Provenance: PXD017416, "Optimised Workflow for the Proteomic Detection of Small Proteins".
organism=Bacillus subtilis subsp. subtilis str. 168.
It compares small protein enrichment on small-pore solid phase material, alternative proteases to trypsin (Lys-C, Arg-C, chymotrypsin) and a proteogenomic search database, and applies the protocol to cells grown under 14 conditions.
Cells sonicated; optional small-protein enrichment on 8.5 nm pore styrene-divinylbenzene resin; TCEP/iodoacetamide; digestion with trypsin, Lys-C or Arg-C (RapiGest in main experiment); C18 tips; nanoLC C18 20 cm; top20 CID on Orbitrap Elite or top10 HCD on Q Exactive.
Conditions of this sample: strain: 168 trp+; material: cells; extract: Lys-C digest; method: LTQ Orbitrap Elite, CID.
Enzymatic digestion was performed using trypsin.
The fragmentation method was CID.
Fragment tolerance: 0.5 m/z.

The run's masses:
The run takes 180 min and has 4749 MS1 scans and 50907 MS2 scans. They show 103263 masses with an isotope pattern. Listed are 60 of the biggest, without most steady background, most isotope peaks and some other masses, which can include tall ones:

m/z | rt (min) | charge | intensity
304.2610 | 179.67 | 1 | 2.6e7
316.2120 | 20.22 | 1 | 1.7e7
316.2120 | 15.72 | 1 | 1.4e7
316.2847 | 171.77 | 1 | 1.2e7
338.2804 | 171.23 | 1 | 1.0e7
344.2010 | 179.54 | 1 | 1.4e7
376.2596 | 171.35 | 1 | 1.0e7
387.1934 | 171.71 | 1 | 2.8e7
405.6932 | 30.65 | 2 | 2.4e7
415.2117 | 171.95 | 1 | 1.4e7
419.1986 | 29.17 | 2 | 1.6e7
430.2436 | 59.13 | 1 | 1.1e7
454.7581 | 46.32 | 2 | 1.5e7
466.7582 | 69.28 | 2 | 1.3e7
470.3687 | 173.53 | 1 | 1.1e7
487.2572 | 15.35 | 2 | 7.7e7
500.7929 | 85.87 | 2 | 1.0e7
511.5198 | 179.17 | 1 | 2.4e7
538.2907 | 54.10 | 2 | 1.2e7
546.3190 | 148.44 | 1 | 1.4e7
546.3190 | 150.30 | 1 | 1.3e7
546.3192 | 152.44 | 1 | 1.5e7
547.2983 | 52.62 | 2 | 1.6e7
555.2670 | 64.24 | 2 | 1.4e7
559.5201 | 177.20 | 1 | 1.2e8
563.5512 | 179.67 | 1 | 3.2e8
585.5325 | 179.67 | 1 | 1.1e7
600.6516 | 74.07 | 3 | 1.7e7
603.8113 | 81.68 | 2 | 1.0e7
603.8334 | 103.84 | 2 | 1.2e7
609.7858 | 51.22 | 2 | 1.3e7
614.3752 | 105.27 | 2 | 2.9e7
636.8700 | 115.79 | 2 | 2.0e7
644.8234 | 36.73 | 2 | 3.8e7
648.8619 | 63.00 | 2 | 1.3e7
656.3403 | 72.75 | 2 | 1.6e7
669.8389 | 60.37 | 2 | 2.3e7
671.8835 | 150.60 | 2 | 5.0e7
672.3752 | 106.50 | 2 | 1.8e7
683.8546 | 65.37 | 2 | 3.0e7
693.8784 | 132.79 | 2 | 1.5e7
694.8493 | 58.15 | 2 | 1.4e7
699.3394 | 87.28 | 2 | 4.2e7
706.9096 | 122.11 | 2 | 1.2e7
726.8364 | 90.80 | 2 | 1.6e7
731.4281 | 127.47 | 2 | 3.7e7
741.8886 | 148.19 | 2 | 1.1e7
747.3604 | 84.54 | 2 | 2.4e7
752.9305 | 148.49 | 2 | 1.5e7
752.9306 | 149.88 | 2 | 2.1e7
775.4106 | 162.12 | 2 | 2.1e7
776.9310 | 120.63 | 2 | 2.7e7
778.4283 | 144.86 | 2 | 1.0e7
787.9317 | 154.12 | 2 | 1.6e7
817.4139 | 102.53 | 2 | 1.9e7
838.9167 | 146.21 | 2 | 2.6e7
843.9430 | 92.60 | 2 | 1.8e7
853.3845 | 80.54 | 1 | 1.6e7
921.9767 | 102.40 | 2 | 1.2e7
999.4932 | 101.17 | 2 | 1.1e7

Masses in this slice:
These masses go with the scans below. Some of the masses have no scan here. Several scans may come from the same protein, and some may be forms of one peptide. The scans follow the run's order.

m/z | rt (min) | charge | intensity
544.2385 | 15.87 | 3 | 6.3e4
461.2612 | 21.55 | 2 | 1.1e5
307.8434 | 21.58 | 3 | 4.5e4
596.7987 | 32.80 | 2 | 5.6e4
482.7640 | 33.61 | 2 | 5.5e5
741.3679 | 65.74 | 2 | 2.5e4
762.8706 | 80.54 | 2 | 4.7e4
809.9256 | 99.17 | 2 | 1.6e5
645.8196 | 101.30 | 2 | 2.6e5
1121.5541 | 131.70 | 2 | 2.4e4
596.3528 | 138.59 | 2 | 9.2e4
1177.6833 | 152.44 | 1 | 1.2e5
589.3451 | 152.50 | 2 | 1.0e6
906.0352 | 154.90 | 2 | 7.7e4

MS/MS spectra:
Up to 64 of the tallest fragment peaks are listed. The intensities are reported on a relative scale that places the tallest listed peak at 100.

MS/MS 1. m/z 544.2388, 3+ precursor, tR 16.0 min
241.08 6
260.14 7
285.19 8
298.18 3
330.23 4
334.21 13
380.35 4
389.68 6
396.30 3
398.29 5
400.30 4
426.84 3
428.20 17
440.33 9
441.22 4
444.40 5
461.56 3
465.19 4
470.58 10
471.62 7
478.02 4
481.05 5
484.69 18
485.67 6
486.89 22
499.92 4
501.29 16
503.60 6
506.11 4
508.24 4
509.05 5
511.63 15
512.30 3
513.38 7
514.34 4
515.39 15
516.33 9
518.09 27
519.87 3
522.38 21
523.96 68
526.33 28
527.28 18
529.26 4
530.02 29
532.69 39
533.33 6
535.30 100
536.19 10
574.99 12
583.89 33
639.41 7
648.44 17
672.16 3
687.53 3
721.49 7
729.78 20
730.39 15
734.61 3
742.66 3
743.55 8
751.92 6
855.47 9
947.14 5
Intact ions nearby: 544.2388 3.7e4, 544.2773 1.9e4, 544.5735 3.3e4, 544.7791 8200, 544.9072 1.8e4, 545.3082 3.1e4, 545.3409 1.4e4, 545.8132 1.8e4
Shortlist:
1. [Carbamyl]-EYEHSC[Carbamidomethyl]DNLHRK [fairly high]
From: UPF0111 protein YkaA (ykaA, O34454)
Ions assigned:
241.08 6 n/a
260.14 7 n/a
285.19 8 y2-H2O
298.18 3 n/a
330.23 4 n/a
334.21 13 y5++
380.35 4 n/a
389.68 6 n/a
396.30 3 n/a
398.29 5 n/a
400.30 4 n/a
426.84 3 n/a
428.20 17 n/a
440.33 9 y3
441.22 4 n/a
444.40 5 n/a
461.56 3 n/a
465.19 4 b3
470.58 10 n/a
471.62 7 n/a
478.02 4 n/a
481.05 5 n/a
484.69 18 n/a
485.67 6 n/a
486.89 22 n/a
499.92 4 n/a
501.29 16 n/a
503.60 6 n/a
506.11 4 n/a
508.24 4 n/a
509.05 5 n/a
511.63 15 n/a
512.30 3 n/a
513.38 7 n/a
514.34 4 n/a
515.39 15 y8++
516.33 9 n/a
518.09 27 n/a
519.87 3 n/a
522.38 21 n/a
523.96 68 n/a
526.33 28 n/a
527.28 18 n/a
529.26 4 n/a
530.02 29 n/a
532.69 39 n/a
533.33 6 n/a
535.30 100 y4-H2O
536.19 10 y4-H2O M+1
574.99 12 y9-H2O++
583.89 33 y9++
639.41 7 n/a
648.44 17 y10++
672.16 3 n/a
687.53 3 n/a
721.49 7 n/a
729.78 20 y11++
730.39 15 n/a
734.61 3 n/a
742.66 3 n/a
743.55 8 n/a
751.92 6 n/a
855.47 9 n/a
947.14 5 n/a

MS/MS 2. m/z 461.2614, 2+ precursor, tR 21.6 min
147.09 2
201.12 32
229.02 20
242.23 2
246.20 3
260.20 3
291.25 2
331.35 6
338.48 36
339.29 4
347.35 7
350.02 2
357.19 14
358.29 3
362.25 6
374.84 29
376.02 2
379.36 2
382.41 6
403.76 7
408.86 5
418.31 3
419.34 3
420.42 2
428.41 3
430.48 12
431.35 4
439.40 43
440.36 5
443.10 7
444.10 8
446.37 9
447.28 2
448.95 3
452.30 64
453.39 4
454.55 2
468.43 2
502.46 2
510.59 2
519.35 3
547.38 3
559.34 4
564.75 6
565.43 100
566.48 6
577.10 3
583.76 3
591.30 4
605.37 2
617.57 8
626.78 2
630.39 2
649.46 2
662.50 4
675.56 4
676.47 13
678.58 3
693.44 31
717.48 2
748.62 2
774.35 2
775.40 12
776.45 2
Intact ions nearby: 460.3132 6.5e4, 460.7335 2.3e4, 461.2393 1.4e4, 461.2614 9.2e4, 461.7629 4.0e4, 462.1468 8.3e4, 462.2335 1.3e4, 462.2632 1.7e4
Shortlist:
1. DIQPHAIK [high]
From: UPF0111 protein YkaA (ykaA, O34454)
Ions assigned:
147.09 2 y1
201.12 32 a2
229.02 20 b2
242.23 2 y2-H2O
246.20 3 n/a
260.20 3 y2
291.25 2 n/a
331.35 6 y3
338.48 36 n/a
339.29 4 n/a
347.35 7 n/a
350.02 2 n/a
357.19 14 b3
358.29 3 b3 M+1
362.25 6 n/a
374.84 29 n/a
376.02 2 n/a
379.36 2 n/a
382.41 6 n/a
403.76 7 n/a
408.86 5 n/a
418.31 3 n/a
419.34 3 n/a
420.42 2 n/a
428.41 3 n/a
430.48 12 n/a
431.35 4 n/a
439.40 43 n/a
440.36 5 n/a
443.10 7 n/a
444.10 8 n/a
446.37 9 n/a
447.28 2 n/a
448.95 3 n/a
452.30 64 prec-H2O++
453.39 4 n/a
454.55 2 n/a
468.43 2 n/a
502.46 2 n/a
510.59 2 n/a
519.35 3 n/a
547.38 3 n/a
559.34 4 n/a
564.75 6 n/a
565.43 100 y5
566.48 6 y5 M+1
577.10 3 n/a
583.76 3 n/a
591.30 4 b5
605.37 2 n/a
617.57 8 n/a
626.78 2 n/a
630.39 2 n/a
649.46 2 n/a
662.50 4 n/a
675.56 4 n/a
676.47 13 y6-NH3
678.58 3 n/a
693.44 31 y6
717.48 2 n/a
748.62 2 n/a
774.35 2 n/a
775.40 12 b7
776.45 2 b7 M+1

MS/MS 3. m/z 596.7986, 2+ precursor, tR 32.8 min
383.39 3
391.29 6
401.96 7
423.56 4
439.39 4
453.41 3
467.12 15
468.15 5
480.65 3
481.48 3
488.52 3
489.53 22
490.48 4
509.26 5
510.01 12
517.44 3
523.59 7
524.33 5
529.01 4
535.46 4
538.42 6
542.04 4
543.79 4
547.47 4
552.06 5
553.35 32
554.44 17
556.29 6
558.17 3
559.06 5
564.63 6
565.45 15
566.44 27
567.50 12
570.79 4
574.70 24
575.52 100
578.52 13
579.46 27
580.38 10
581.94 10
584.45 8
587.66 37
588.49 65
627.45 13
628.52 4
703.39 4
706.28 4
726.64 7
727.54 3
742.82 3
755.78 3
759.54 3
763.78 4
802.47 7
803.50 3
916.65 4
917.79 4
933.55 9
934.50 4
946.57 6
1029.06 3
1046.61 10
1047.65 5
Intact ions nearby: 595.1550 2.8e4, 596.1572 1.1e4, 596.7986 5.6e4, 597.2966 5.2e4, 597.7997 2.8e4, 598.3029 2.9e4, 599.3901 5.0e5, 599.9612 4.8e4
Shortlist:
1. [Carbamyl]-GDNHVHVMIK [medium]
From: UPF0111 protein YkaA (ykaA, O34454), if the peptide is right
Ions assigned:
383.39 3 n/a
391.29 6 y3
401.96 7 n/a
423.56 4 n/a
439.39 4 n/a
453.41 3 n/a
467.12 15 n/a
468.15 5 n/a
480.65 3 n/a
481.48 3 n/a
488.52 3 n/a
489.53 22 y8++
490.48 4 n/a
509.26 5 n/a
510.01 12 n/a
517.44 3 n/a
523.59 7 n/a
524.33 5 n/a
529.01 4 n/a
535.46 4 n/a
538.42 6 n/a
542.04 4 n/a
543.79 4 n/a
547.47 4 n/a
552.06 5 n/a
553.35 32 n/a
554.44 17 n/a
556.29 6 n/a
558.17 3 n/a
559.06 5 n/a
564.63 6 n/a
565.45 15 n/a
566.44 27 b5
567.50 12 b5 M+1
570.79 4 n/a
574.70 24 n/a
575.52 100 n/a
578.52 13 n/a
579.46 27 n/a
580.38 10 n/a
581.94 10 n/a
584.45 8 n/a
587.66 37 prec-H2O++
588.49 65 n/a
627.45 13 y5
628.52 4 y5 M+1
703.39 4 b6
706.28 4 n/a
726.64 7 y6
727.54 3 y6 M+1
742.82 3 n/a
755.78 3 n/a
759.54 3 n/a
763.78 4 n/a
802.47 7 b7
803.50 3 b7 M+1
916.65 4 n/a
917.79 4 n/a
933.55 9 b8
934.50 4 b8 M+1
946.57 6 n/a
1029.06 3 n/a
1046.61 10 b9
1047.65 5 b9 M+1

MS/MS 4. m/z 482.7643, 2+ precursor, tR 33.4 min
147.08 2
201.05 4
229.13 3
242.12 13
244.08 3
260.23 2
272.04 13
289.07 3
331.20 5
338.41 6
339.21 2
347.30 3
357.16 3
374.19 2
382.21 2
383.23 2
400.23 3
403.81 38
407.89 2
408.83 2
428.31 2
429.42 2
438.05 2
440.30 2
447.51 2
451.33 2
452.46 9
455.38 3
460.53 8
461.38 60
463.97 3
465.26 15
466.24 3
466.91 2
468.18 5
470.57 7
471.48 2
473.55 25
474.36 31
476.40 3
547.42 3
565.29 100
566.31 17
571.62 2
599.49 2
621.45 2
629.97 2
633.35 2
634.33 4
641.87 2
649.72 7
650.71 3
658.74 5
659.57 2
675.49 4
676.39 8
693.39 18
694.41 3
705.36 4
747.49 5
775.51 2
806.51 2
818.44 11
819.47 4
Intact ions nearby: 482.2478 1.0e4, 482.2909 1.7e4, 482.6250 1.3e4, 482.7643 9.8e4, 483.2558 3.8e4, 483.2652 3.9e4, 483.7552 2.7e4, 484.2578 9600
Against scan 2, the neutral mass is about 43.01 Da heavier. The peaks in common include that scan's y1, y2, y3, y5 and y6. Moved by the same mass: scan 2's b2 to 272.04, b3 to 400.23, b5 to 634.33, b7 to 818.44.
Shortlist:
1. [Carbamyl]-DIQPHAIK [medium]
From: UPF0111 protein YkaA (ykaA, O34454), if the peptide is right
Ions assigned:
147.08 2 y1
201.05 4 n/a
229.13 3 n/a
242.12 13 y2-H2O
244.08 3 a2
260.23 2 y2
272.04 13 b2
289.07 3 n/a
331.20 5 y3
338.41 6 n/a
339.21 2 n/a
347.30 3 y6++
357.16 3 n/a
374.19 2 n/a
382.21 2 b3-H2O
383.23 2 n/a
400.23 3 b3
403.81 38 y7++
407.89 2 n/a
408.83 2 n/a
428.31 2 n/a
429.42 2 n/a
438.05 2 n/a
440.30 2 n/a
447.51 2 n/a
451.33 2 n/a
452.46 9 n/a
455.38 3 n/a
460.53 8 n/a
461.38 60 n/a
463.97 3 n/a
465.26 15 n/a
466.24 3 n/a
466.91 2 n/a
468.18 5 y4
470.57 7 n/a
471.48 2 n/a
473.55 25 prec-H2O++
474.36 31 n/a
476.40 3 n/a
547.42 3 n/a
565.29 100 y5
566.31 17 y5 M+1
571.62 2 n/a
599.49 2 n/a
621.45 2 n/a
629.97 2 n/a
633.35 2 n/a
634.33 4 b5
641.87 2 n/a
649.72 7 n/a
650.71 3 n/a
658.74 5 n/a
659.57 2 n/a
675.49 4 n/a
676.39 8 y6-NH3
693.39 18 y6
694.41 3 y6 M+1
705.36 4 b6
747.49 5 n/a
775.51 2 n/a
806.51 2 n/a
818.44 11 b7
819.47 4 b7 M+1

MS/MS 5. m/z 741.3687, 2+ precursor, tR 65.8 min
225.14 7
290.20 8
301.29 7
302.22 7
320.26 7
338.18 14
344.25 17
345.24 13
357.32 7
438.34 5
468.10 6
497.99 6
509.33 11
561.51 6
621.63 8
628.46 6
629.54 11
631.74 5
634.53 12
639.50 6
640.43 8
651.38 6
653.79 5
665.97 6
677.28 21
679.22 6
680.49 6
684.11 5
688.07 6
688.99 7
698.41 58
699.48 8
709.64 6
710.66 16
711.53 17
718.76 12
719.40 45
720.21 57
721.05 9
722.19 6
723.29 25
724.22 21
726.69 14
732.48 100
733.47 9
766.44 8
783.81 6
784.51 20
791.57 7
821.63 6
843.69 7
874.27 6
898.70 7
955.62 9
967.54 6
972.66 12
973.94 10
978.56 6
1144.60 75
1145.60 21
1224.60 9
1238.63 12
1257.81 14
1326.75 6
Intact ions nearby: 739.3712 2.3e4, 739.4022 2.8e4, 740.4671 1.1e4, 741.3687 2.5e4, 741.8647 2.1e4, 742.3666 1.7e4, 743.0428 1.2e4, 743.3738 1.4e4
Shortlist:
1. HSIPYADPEDLPK [fairly high]
From: Uncharacterized methyltransferase YbaJ (ybaJ, P70976)
Ions assigned:
225.14 7 b2
290.20 8 n/a
301.29 7 n/a
302.22 7 n/a
320.26 7 b3-H2O
338.18 14 b3
344.25 17 n/a
345.24 13 n/a
357.32 7 y3
438.34 5 n/a
468.10 6 n/a
497.99 6 n/a
509.33 11 n/a
561.51 6 n/a
621.63 8 n/a
628.46 6 n/a
629.54 11 y11++
631.74 5 n/a
634.53 12 n/a
639.50 6 n/a
640.43 8 n/a
651.38 6 b6-H2O
653.79 5 n/a
665.97 6 n/a
677.28 21 n/a
679.22 6 n/a
680.49 6 y6-H2O
684.11 5 n/a
688.07 6 n/a
688.99 7 n/a
698.41 58 y6
699.48 8 y6 M+1
709.64 6 n/a
710.66 16 n/a
711.53 17 n/a
718.76 12 n/a
719.40 45 n/a
720.21 57 n/a
721.05 9 n/a
722.19 6 n/a
723.29 25 n/a
724.22 21 n/a
726.69 14 n/a
732.48 100 prec-H2O++
733.47 9 n/a
766.44 8 b7-H2O
783.81 6 n/a
784.51 20 b7
791.57 7 n/a
821.63 6 n/a
843.69 7 n/a
874.27 6 n/a
898.70 7 n/a
955.62 9 n/a
967.54 6 n/a
972.66 12 n/a
973.94 10 n/a
978.56 6 n/a
1144.60 75 y10
1145.60 21 y10 M+1
1224.60 9 n/a
1238.63 12 b11
1257.81 14 y11
1326.75 6 y12-H2O

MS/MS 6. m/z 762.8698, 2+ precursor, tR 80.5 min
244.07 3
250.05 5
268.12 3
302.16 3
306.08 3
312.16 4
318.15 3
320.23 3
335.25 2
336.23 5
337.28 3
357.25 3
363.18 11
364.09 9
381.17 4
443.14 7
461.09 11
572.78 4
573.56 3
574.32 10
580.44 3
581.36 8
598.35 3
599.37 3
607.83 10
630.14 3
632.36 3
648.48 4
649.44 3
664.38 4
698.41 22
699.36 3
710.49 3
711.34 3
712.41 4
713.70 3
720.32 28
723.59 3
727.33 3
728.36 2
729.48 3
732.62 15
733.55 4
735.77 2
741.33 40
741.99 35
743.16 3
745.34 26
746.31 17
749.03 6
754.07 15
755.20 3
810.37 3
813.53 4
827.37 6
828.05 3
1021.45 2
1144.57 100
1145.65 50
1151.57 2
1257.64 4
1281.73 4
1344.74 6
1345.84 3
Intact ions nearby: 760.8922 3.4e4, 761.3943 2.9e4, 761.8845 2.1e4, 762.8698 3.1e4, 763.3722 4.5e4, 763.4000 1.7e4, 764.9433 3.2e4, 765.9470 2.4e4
Compared with scan 5, this peptide measures about 43.00 Da heavier. Recurring here: scan 5's y3, y6, y10 and y11. Shifted by that mass: scan 5's b2 to 268.12, b3 to 381.17, b7 to 827.37, b11 to 1281.73.
Shortlist:
1. [Carbamyl]-HSIPYADPEDLPK [fairly high]
From: Uncharacterized methyltransferase YbaJ (ybaJ, P70976)
Ions assigned:
244.07 3 y2
250.05 5 b2-H2O
268.12 3 b2
302.16 3 n/a
306.08 3 n/a
312.16 4 n/a
318.15 3 n/a
320.23 3 n/a
335.25 2 n/a
336.23 5 n/a
337.28 3 n/a
357.25 3 y3
363.18 11 b3-H2O
364.09 9 n/a
381.17 4 b3
443.14 7 n/a
461.09 11 n/a
572.78 4 y10++
573.56 3 n/a
574.32 10 n/a
580.44 3 n/a
581.36 8 n/a
598.35 3 n/a
599.37 3 n/a
607.83 10 n/a
630.14 3 n/a
632.36 3 n/a
648.48 4 n/a
649.44 3 n/a
664.38 4 n/a
698.41 22 y6
699.36 3 y6 M+1
710.49 3 n/a
711.34 3 n/a
712.41 4 b6
713.70 3 n/a
720.32 28 n/a
723.59 3 n/a
727.33 3 n/a
728.36 2 n/a
729.48 3 n/a
732.62 15 n/a
733.55 4 n/a
735.77 2 n/a
741.33 40 n/a
741.99 35 n/a
743.16 3 n/a
745.34 26 n/a
746.31 17 n/a
749.03 6 n/a
754.07 15 prec-H2O++
755.20 3 n/a
810.37 3 n/a
813.53 4 y7
827.37 6 b7
828.05 3 n/a
1021.45 2 n/a
1144.57 100 y10
1145.65 50 y10 M+1
1151.57 2 n/a
1257.64 4 y11
1281.73 4 b11
1344.74 6 y12
1345.84 3 y12 M+1

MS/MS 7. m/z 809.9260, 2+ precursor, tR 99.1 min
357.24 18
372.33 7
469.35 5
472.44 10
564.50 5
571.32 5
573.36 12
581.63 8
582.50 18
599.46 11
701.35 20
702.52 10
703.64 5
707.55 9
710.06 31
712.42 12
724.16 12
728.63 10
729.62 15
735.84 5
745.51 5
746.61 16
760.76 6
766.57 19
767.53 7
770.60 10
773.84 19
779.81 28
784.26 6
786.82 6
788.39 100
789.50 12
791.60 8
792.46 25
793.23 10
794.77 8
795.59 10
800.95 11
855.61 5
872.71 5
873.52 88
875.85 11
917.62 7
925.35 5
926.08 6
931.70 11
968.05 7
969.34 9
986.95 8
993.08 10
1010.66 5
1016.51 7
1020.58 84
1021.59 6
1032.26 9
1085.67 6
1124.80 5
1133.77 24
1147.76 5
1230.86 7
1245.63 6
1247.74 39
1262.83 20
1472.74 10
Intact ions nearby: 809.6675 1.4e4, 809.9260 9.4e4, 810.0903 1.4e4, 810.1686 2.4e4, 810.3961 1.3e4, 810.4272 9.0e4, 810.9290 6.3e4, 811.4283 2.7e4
Shortlist:
1. SLK[Carbamyl]NLFGNETDPIK [fairly high]
From: UPF0111 protein YkaA (ykaA, O34454)
Ions assigned:
357.24 18 y3
372.33 7 b3
469.35 5 b4-NH3
472.44 10 y4
564.50 5 n/a
571.32 5 a5
573.36 12 y5
581.63 8 b5-H2O
582.50 18 b5-NH3
599.46 11 b5
701.35 20 n/a
702.52 10 n/a
703.64 5 n/a
707.55 9 n/a
710.06 31 y12++
712.42 12 n/a
724.16 12 n/a
728.63 10 b6-H2O
729.62 15 b6-NH3
735.84 5 n/a
745.51 5 n/a
746.61 16 b6
760.76 6 n/a
766.57 19 y13++
767.53 7 n/a
770.60 10 n/a
773.84 19 n/a
779.81 28 n/a
784.26 6 n/a
786.82 6 n/a
788.39 100 n/a
789.50 12 n/a
791.60 8 n/a
792.46 25 n/a
793.23 10 n/a
794.77 8 n/a
795.59 10 n/a
800.95 11 prec-H2O++
855.61 5 y8-H2O
872.71 5 n/a
873.52 88 y8
875.85 11 n/a
917.62 7 b8
925.35 5 n/a
926.08 6 n/a
931.70 11 n/a
968.05 7 n/a
969.34 9 n/a
986.95 8 n/a
993.08 10 n/a
1010.66 5 n/a
1016.51 7 n/a
1020.58 84 y9
1021.59 6 y9 M+1
1032.26 9 n/a
1085.67 6 n/a
1124.80 5 n/a
1133.77 24 y10
1147.76 5 b10
1230.86 7 n/a
1245.63 6 b11-NH3
1247.74 39 y11
1262.83 20 b11
1472.74 10 b13

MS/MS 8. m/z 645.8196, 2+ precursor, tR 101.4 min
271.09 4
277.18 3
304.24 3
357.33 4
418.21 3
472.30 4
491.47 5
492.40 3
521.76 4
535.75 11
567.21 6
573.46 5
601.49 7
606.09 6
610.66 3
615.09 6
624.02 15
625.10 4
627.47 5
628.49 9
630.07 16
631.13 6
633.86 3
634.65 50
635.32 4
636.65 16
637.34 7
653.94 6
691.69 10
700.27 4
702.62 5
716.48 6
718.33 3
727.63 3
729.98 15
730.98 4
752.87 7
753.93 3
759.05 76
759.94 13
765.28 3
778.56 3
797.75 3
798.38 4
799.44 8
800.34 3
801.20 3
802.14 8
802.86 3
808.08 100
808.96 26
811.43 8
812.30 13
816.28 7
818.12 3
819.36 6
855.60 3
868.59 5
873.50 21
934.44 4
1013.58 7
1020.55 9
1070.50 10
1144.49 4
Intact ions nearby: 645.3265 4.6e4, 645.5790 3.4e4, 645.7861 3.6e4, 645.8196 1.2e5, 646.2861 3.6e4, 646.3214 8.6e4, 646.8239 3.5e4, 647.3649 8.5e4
Compared with scan 7, this peptide measures about 328.21 Da lighter. Shared peaks include that scan's y3, y4, y5, y8 and y9. Moved by the same mass: that scan's b5 to 271.09 (b2 here), b6 to 418.21 (b3 here), b10 to 819.36 (b7 here), b11 to 934.44 (b8 here), b13 to 1144.49 (b10 here).
Shortlist:
1. [Carbamyl]-NLFGNETDPIK [fairly high]
From: UPF0111 protein YkaA (ykaA, O34454)
Ions assigned:
271.09 4 b2
277.18 3 n/a
304.24 3 n/a
357.33 4 y3
418.21 3 b3
472.30 4 y4
491.47 5 n/a
492.40 3 n/a
521.76 4 n/a
535.75 11 n/a
567.21 6 n/a
573.46 5 y5
601.49 7 n/a
606.09 6 n/a
610.66 3 n/a
615.09 6 n/a
624.02 15 n/a
625.10 4 n/a
627.47 5 n/a
628.49 9 n/a
630.07 16 n/a
631.13 6 n/a
633.86 3 n/a
634.65 50 n/a
635.32 4 n/a
636.65 16 prec-H2O++
637.34 7 n/a
653.94 6 n/a
691.69 10 n/a
700.27 4 b6-H2O
702.62 5 n/a
716.48 6 n/a
718.33 3 b6
727.63 3 n/a
729.98 15 n/a
730.98 4 n/a
752.87 7 n/a
753.93 3 n/a
759.05 76 n/a
759.94 13 n/a
765.28 3 n/a
778.56 3 n/a
797.75 3 n/a
798.38 4 y7-H2O
799.44 8 y7-NH3
800.34 3 y7-NH3 M+1
801.20 3 n/a
802.14 8 n/a
802.86 3 n/a
808.08 100 n/a
808.96 26 n/a
811.43 8 n/a
812.30 13 n/a
816.28 7 n/a
818.12 3 n/a
819.36 6 b7
855.60 3 y8-H2O
868.59 5 n/a
873.50 21 y8
934.44 4 b8
1013.58 7 b9-H2O
1020.55 9 y9
1070.50 10 n/a
1144.49 4 b10

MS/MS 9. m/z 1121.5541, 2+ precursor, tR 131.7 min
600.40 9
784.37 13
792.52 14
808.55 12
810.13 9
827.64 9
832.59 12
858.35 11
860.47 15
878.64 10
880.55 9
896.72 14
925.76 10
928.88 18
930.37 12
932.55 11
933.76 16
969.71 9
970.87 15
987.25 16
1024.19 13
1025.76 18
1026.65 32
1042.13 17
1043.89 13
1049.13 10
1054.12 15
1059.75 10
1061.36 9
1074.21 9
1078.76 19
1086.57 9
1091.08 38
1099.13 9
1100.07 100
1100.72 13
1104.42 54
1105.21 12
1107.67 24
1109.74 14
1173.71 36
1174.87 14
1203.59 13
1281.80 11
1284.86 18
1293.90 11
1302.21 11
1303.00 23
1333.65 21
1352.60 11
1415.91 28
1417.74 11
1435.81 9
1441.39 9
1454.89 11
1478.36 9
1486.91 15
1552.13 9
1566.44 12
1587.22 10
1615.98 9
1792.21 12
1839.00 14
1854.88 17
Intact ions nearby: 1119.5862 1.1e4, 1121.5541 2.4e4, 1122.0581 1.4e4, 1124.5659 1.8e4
Shortlist:
1. [Carbamyl]-LIENNEALEFGHSLEDQIK [fairly high]
From: Uncharacterized methyltransferase YbaJ (ybaJ, P70976)
Ions assigned:
600.40 9 n/a
784.37 13 n/a
792.52 14 n/a
808.55 12 y14++
810.13 9 n/a
827.64 9 b7
832.59 12 y7
858.35 11 n/a
860.47 15 n/a
878.64 10 n/a
880.55 9 n/a
896.72 14 n/a
925.76 10 n/a
928.88 18 n/a
930.37 12 n/a
932.55 11 n/a
933.76 16 n/a
969.71 9 y8
970.87 15 n/a
987.25 16 y17++
1024.19 13 n/a
1025.76 18 n/a
1026.65 32 y9
1042.13 17 n/a
1043.89 13 y18++
1049.13 10 n/a
1054.12 15 n/a
1059.75 10 n/a
1061.36 9 n/a
1074.21 9 n/a
1078.76 19 n/a
1086.57 9 n/a
1091.08 38 n/a
1099.13 9 n/a
1100.07 100 n/a
1100.72 13 n/a
1104.42 54 n/a
1105.21 12 n/a
1107.67 24 n/a
1109.74 14 n/a
1173.71 36 y10
1174.87 14 y10 M+1
1203.59 13 n/a
1281.80 11 n/a
1284.86 18 n/a
1293.90 11 n/a
1302.21 11 n/a
1303.00 23 y11
1333.65 21 n/a
1352.60 11 n/a
1415.91 28 y12
1417.74 11 n/a
1435.81 9 n/a
1441.39 9 n/a
1454.89 11 n/a
1478.36 9 n/a
1486.91 15 y13
1552.13 9 n/a
1566.44 12 n/a
1587.22 10 n/a
1615.98 9 y14
1792.21 12 n/a
1839.00 14 n/a
1854.88 17 b16

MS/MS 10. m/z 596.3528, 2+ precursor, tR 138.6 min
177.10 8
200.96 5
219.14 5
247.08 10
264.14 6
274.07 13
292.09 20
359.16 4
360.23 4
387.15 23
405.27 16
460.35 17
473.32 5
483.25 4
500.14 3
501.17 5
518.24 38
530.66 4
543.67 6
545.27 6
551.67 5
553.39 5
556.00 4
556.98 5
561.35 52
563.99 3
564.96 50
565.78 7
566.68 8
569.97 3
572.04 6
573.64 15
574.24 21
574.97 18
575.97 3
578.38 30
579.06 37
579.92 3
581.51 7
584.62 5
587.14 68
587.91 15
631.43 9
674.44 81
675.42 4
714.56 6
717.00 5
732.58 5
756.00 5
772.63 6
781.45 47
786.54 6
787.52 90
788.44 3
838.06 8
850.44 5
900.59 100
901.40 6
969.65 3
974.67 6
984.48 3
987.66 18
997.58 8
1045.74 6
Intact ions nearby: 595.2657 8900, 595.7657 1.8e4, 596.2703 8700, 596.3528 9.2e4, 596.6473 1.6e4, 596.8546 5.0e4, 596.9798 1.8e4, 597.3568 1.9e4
Shortlist:
1. [Carbamidomethyl]-FSLLLTEIAK [medium]
From: UPF0111 protein YkaA (ykaA, O34454), if the peptide is right
Ions assigned:
177.10 8 a1
200.96 5 n/a
219.14 5 n/a
247.08 10 n/a
264.14 6 a2
274.07 13 b2-H2O
292.09 20 b2
359.16 4 n/a
360.23 4 n/a
387.15 23 b3-H2O
405.27 16 b3
460.35 17 y4
473.32 5 n/a
483.25 4 n/a
500.14 3 n/a
501.17 5 n/a
518.24 38 b4
530.66 4 n/a
543.67 6 n/a
545.27 6 n/a
551.67 5 n/a
553.39 5 n/a
556.00 4 n/a
556.98 5 n/a
561.35 52 y5
563.99 3 n/a
564.96 50 n/a
565.78 7 n/a
566.68 8 n/a
569.97 3 n/a
572.04 6 n/a
573.64 15 n/a
574.24 21 n/a
574.97 18 n/a
575.97 3 n/a
578.38 30 n/a
579.06 37 n/a
579.92 3 n/a
581.51 7 n/a
584.62 5 n/a
587.14 68 prec-H2O++
587.91 15 n/a
631.43 9 b5
674.44 81 y6
675.42 4 y6 M+1
714.56 6 b6-H2O
717.00 5 n/a
732.58 5 b6
756.00 5 n/a
772.63 6 n/a
781.45 47 n/a
786.54 6 n/a
787.52 90 y7
788.44 3 y7 M+1
838.06 8 n/a
850.44 5 n/a
900.59 100 y8
901.40 6 y8 M+1
969.65 3 y9-H2O
974.67 6 b8
984.48 3 n/a
987.66 18 y9
997.58 8 n/a
1045.74 6 b9

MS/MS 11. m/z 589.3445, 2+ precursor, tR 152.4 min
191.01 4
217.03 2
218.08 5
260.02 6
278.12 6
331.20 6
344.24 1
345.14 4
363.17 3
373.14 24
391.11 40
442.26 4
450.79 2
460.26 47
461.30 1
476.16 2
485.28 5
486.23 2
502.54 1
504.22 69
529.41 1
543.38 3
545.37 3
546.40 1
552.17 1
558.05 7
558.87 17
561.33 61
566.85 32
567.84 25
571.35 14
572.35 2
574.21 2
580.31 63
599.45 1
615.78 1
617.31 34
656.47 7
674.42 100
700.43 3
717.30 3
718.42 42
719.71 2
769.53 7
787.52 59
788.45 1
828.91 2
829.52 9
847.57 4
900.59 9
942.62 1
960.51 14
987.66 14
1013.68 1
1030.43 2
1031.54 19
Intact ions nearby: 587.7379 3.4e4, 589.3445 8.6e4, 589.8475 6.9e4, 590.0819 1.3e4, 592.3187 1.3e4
Shortlist:
1. [Carbamyl]-FSLLLTEIAK [fairly high]
From: UPF0111 protein YkaA (ykaA, O34454)
Ions assigned:
191.01 4 b1
217.03 2 n/a
218.08 5 y2
260.02 6 b2-H2O
278.12 6 b2
331.20 6 y3
344.24 1 n/a
345.14 4 n/a
363.17 3 a3
373.14 24 b3-H2O
391.11 40 b3
442.26 4 y4-H2O
450.79 2 n/a
460.26 47 y4
461.30 1 y4 M+1
476.16 2 a4
485.28 5 y9-H2O++
486.23 2 n/a
502.54 1 n/a
504.22 69 b4
529.41 1 n/a
543.38 3 y5-H2O
545.37 3 n/a
546.40 1 n/a
552.17 1 n/a
558.05 7 n/a
558.87 17 n/a
561.33 61 y5
566.85 32 n/a
567.84 25 n/a
571.35 14 n/a
572.35 2 n/a
574.21 2 n/a
580.31 63 prec-H2O++
599.45 1 n/a
615.78 1 n/a
617.31 34 b5
656.47 7 y6-H2O
674.42 100 y6
700.43 3 b6-H2O
717.30 3 n/a
718.42 42 b6
719.71 2 n/a
769.53 7 y7-H2O
787.52 59 y7
788.45 1 y7 M+1
828.91 2 n/a
829.52 9 b7-H2O
847.57 4 b7
900.59 9 y8
942.62 1 n/a
960.51 14 b8
987.66 14 y9
1013.68 1 n/a
1030.43 2 n/a
1031.54 19 b9

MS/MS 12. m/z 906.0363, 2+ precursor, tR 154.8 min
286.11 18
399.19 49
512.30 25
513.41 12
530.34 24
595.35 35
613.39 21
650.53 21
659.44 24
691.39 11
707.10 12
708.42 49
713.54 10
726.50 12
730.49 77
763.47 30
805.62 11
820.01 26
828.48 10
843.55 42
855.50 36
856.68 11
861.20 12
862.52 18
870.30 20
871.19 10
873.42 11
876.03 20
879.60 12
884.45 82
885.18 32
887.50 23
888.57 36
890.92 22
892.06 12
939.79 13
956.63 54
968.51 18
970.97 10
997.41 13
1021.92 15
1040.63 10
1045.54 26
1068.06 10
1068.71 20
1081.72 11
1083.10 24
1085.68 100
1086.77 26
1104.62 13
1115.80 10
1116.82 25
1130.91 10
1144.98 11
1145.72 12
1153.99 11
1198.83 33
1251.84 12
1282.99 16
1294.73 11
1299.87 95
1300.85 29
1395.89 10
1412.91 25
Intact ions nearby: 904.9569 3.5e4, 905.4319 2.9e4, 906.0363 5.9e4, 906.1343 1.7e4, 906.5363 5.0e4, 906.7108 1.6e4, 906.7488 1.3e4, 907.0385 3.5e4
Shortlist:
1. [Carbamyl]-EILITIELLAENRLK [fairly high]
From: UPF0111 protein YkaA (ykaA, O34454)
Ions assigned:
286.11 18 b2
399.19 49 b3
512.30 25 b4
513.41 12 n/a
530.34 24 y4
595.35 35 b5-H2O
613.39 21 b5
650.53 21 y11++
659.44 24 y5
691.39 11 n/a
707.10 12 y12++
708.42 49 b6-H2O
713.54 10 n/a
726.50 12 b6
730.49 77 y6
763.47 30 y13++
805.62 11 n/a
820.01 26 y14++
828.48 10 n/a
843.55 42 y7
855.50 36 b7
856.68 11 b7 M+1
861.20 12 n/a
862.52 18 n/a
870.30 20 n/a
871.19 10 n/a
873.42 11 n/a
876.03 20 n/a
879.60 12 n/a
884.45 82 n/a
885.18 32 n/a
887.50 23 n/a
888.57 36 n/a
890.92 22 n/a
892.06 12 n/a
939.79 13 n/a
956.63 54 y8
968.51 18 b8
970.97 10 n/a
997.41 13 n/a
1021.92 15 n/a
1040.63 10 n/a
1045.54 26 n/a
1068.06 10 n/a
1068.71 20 n/a
1081.72 11 b9
1083.10 24 n/a
1085.68 100 y9
1086.77 26 y9 M+1
1104.62 13 n/a
1115.80 10 n/a
1116.82 25 n/a
1130.91 10 n/a
1144.98 11 n/a
1145.72 12 n/a
1153.99 11 n/a
1198.83 33 y10
1251.84 12 n/a
1282.99 16 n/a
1294.73 11 n/a
1299.87 95 y11
1300.85 29 y11 M+1
1395.89 10 b12 or y12-NH3
1412.91 25 y12

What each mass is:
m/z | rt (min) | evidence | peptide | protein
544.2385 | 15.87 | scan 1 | [Carbamyl]-EYEHSC[Carbamidomethyl]DNLHRK | ykaA
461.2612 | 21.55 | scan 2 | DIQPHAIK | ykaA
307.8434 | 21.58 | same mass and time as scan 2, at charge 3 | DIQPHAIK | ykaA
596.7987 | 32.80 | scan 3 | [Carbamyl]-GDNHVHVMIK (uncertain) | ykaA, if the peptide is right
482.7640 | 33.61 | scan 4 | [Carbamyl]-DIQPHAIK (uncertain) | ykaA, if the peptide is right
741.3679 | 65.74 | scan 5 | HSIPYADPEDLPK | ybaJ
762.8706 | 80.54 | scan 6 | [Carbamyl]-HSIPYADPEDLPK | ybaJ
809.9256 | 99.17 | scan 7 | SLK[Carbamyl]NLFGNETDPIK | ykaA
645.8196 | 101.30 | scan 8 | [Carbamyl]-NLFGNETDPIK | ykaA
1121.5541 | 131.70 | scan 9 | [Carbamyl]-LIENNEALEFGHSLEDQIK | ybaJ
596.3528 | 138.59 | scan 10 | [Carbamidomethyl]-FSLLLTEIAK (uncertain) | ykaA, if the peptide is right
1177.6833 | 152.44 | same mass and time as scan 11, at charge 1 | [Carbamyl]-FSLLLTEIAK | ykaA
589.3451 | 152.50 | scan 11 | [Carbamyl]-FSLLLTEIAK | ykaA
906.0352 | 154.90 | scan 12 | [Carbamyl]-EILITIELLAENRLK | ykaA

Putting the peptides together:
- Scans 1, 2, 7, 8, 11 and 12: 6 peptides of UPF0111 protein YkaA (ykaA, O34454). These scans cover residues 9-18, 122-144 and 147-172 of its 205 residues. Scans 3, 4 and 10 may belong here too.
- Scans 5, 6 and 9: 2 peptides of Uncharacterized methyltransferase YbaJ (ybaJ, P70976). These scans cover residues 183-195 and 201-219 of its 255 residues.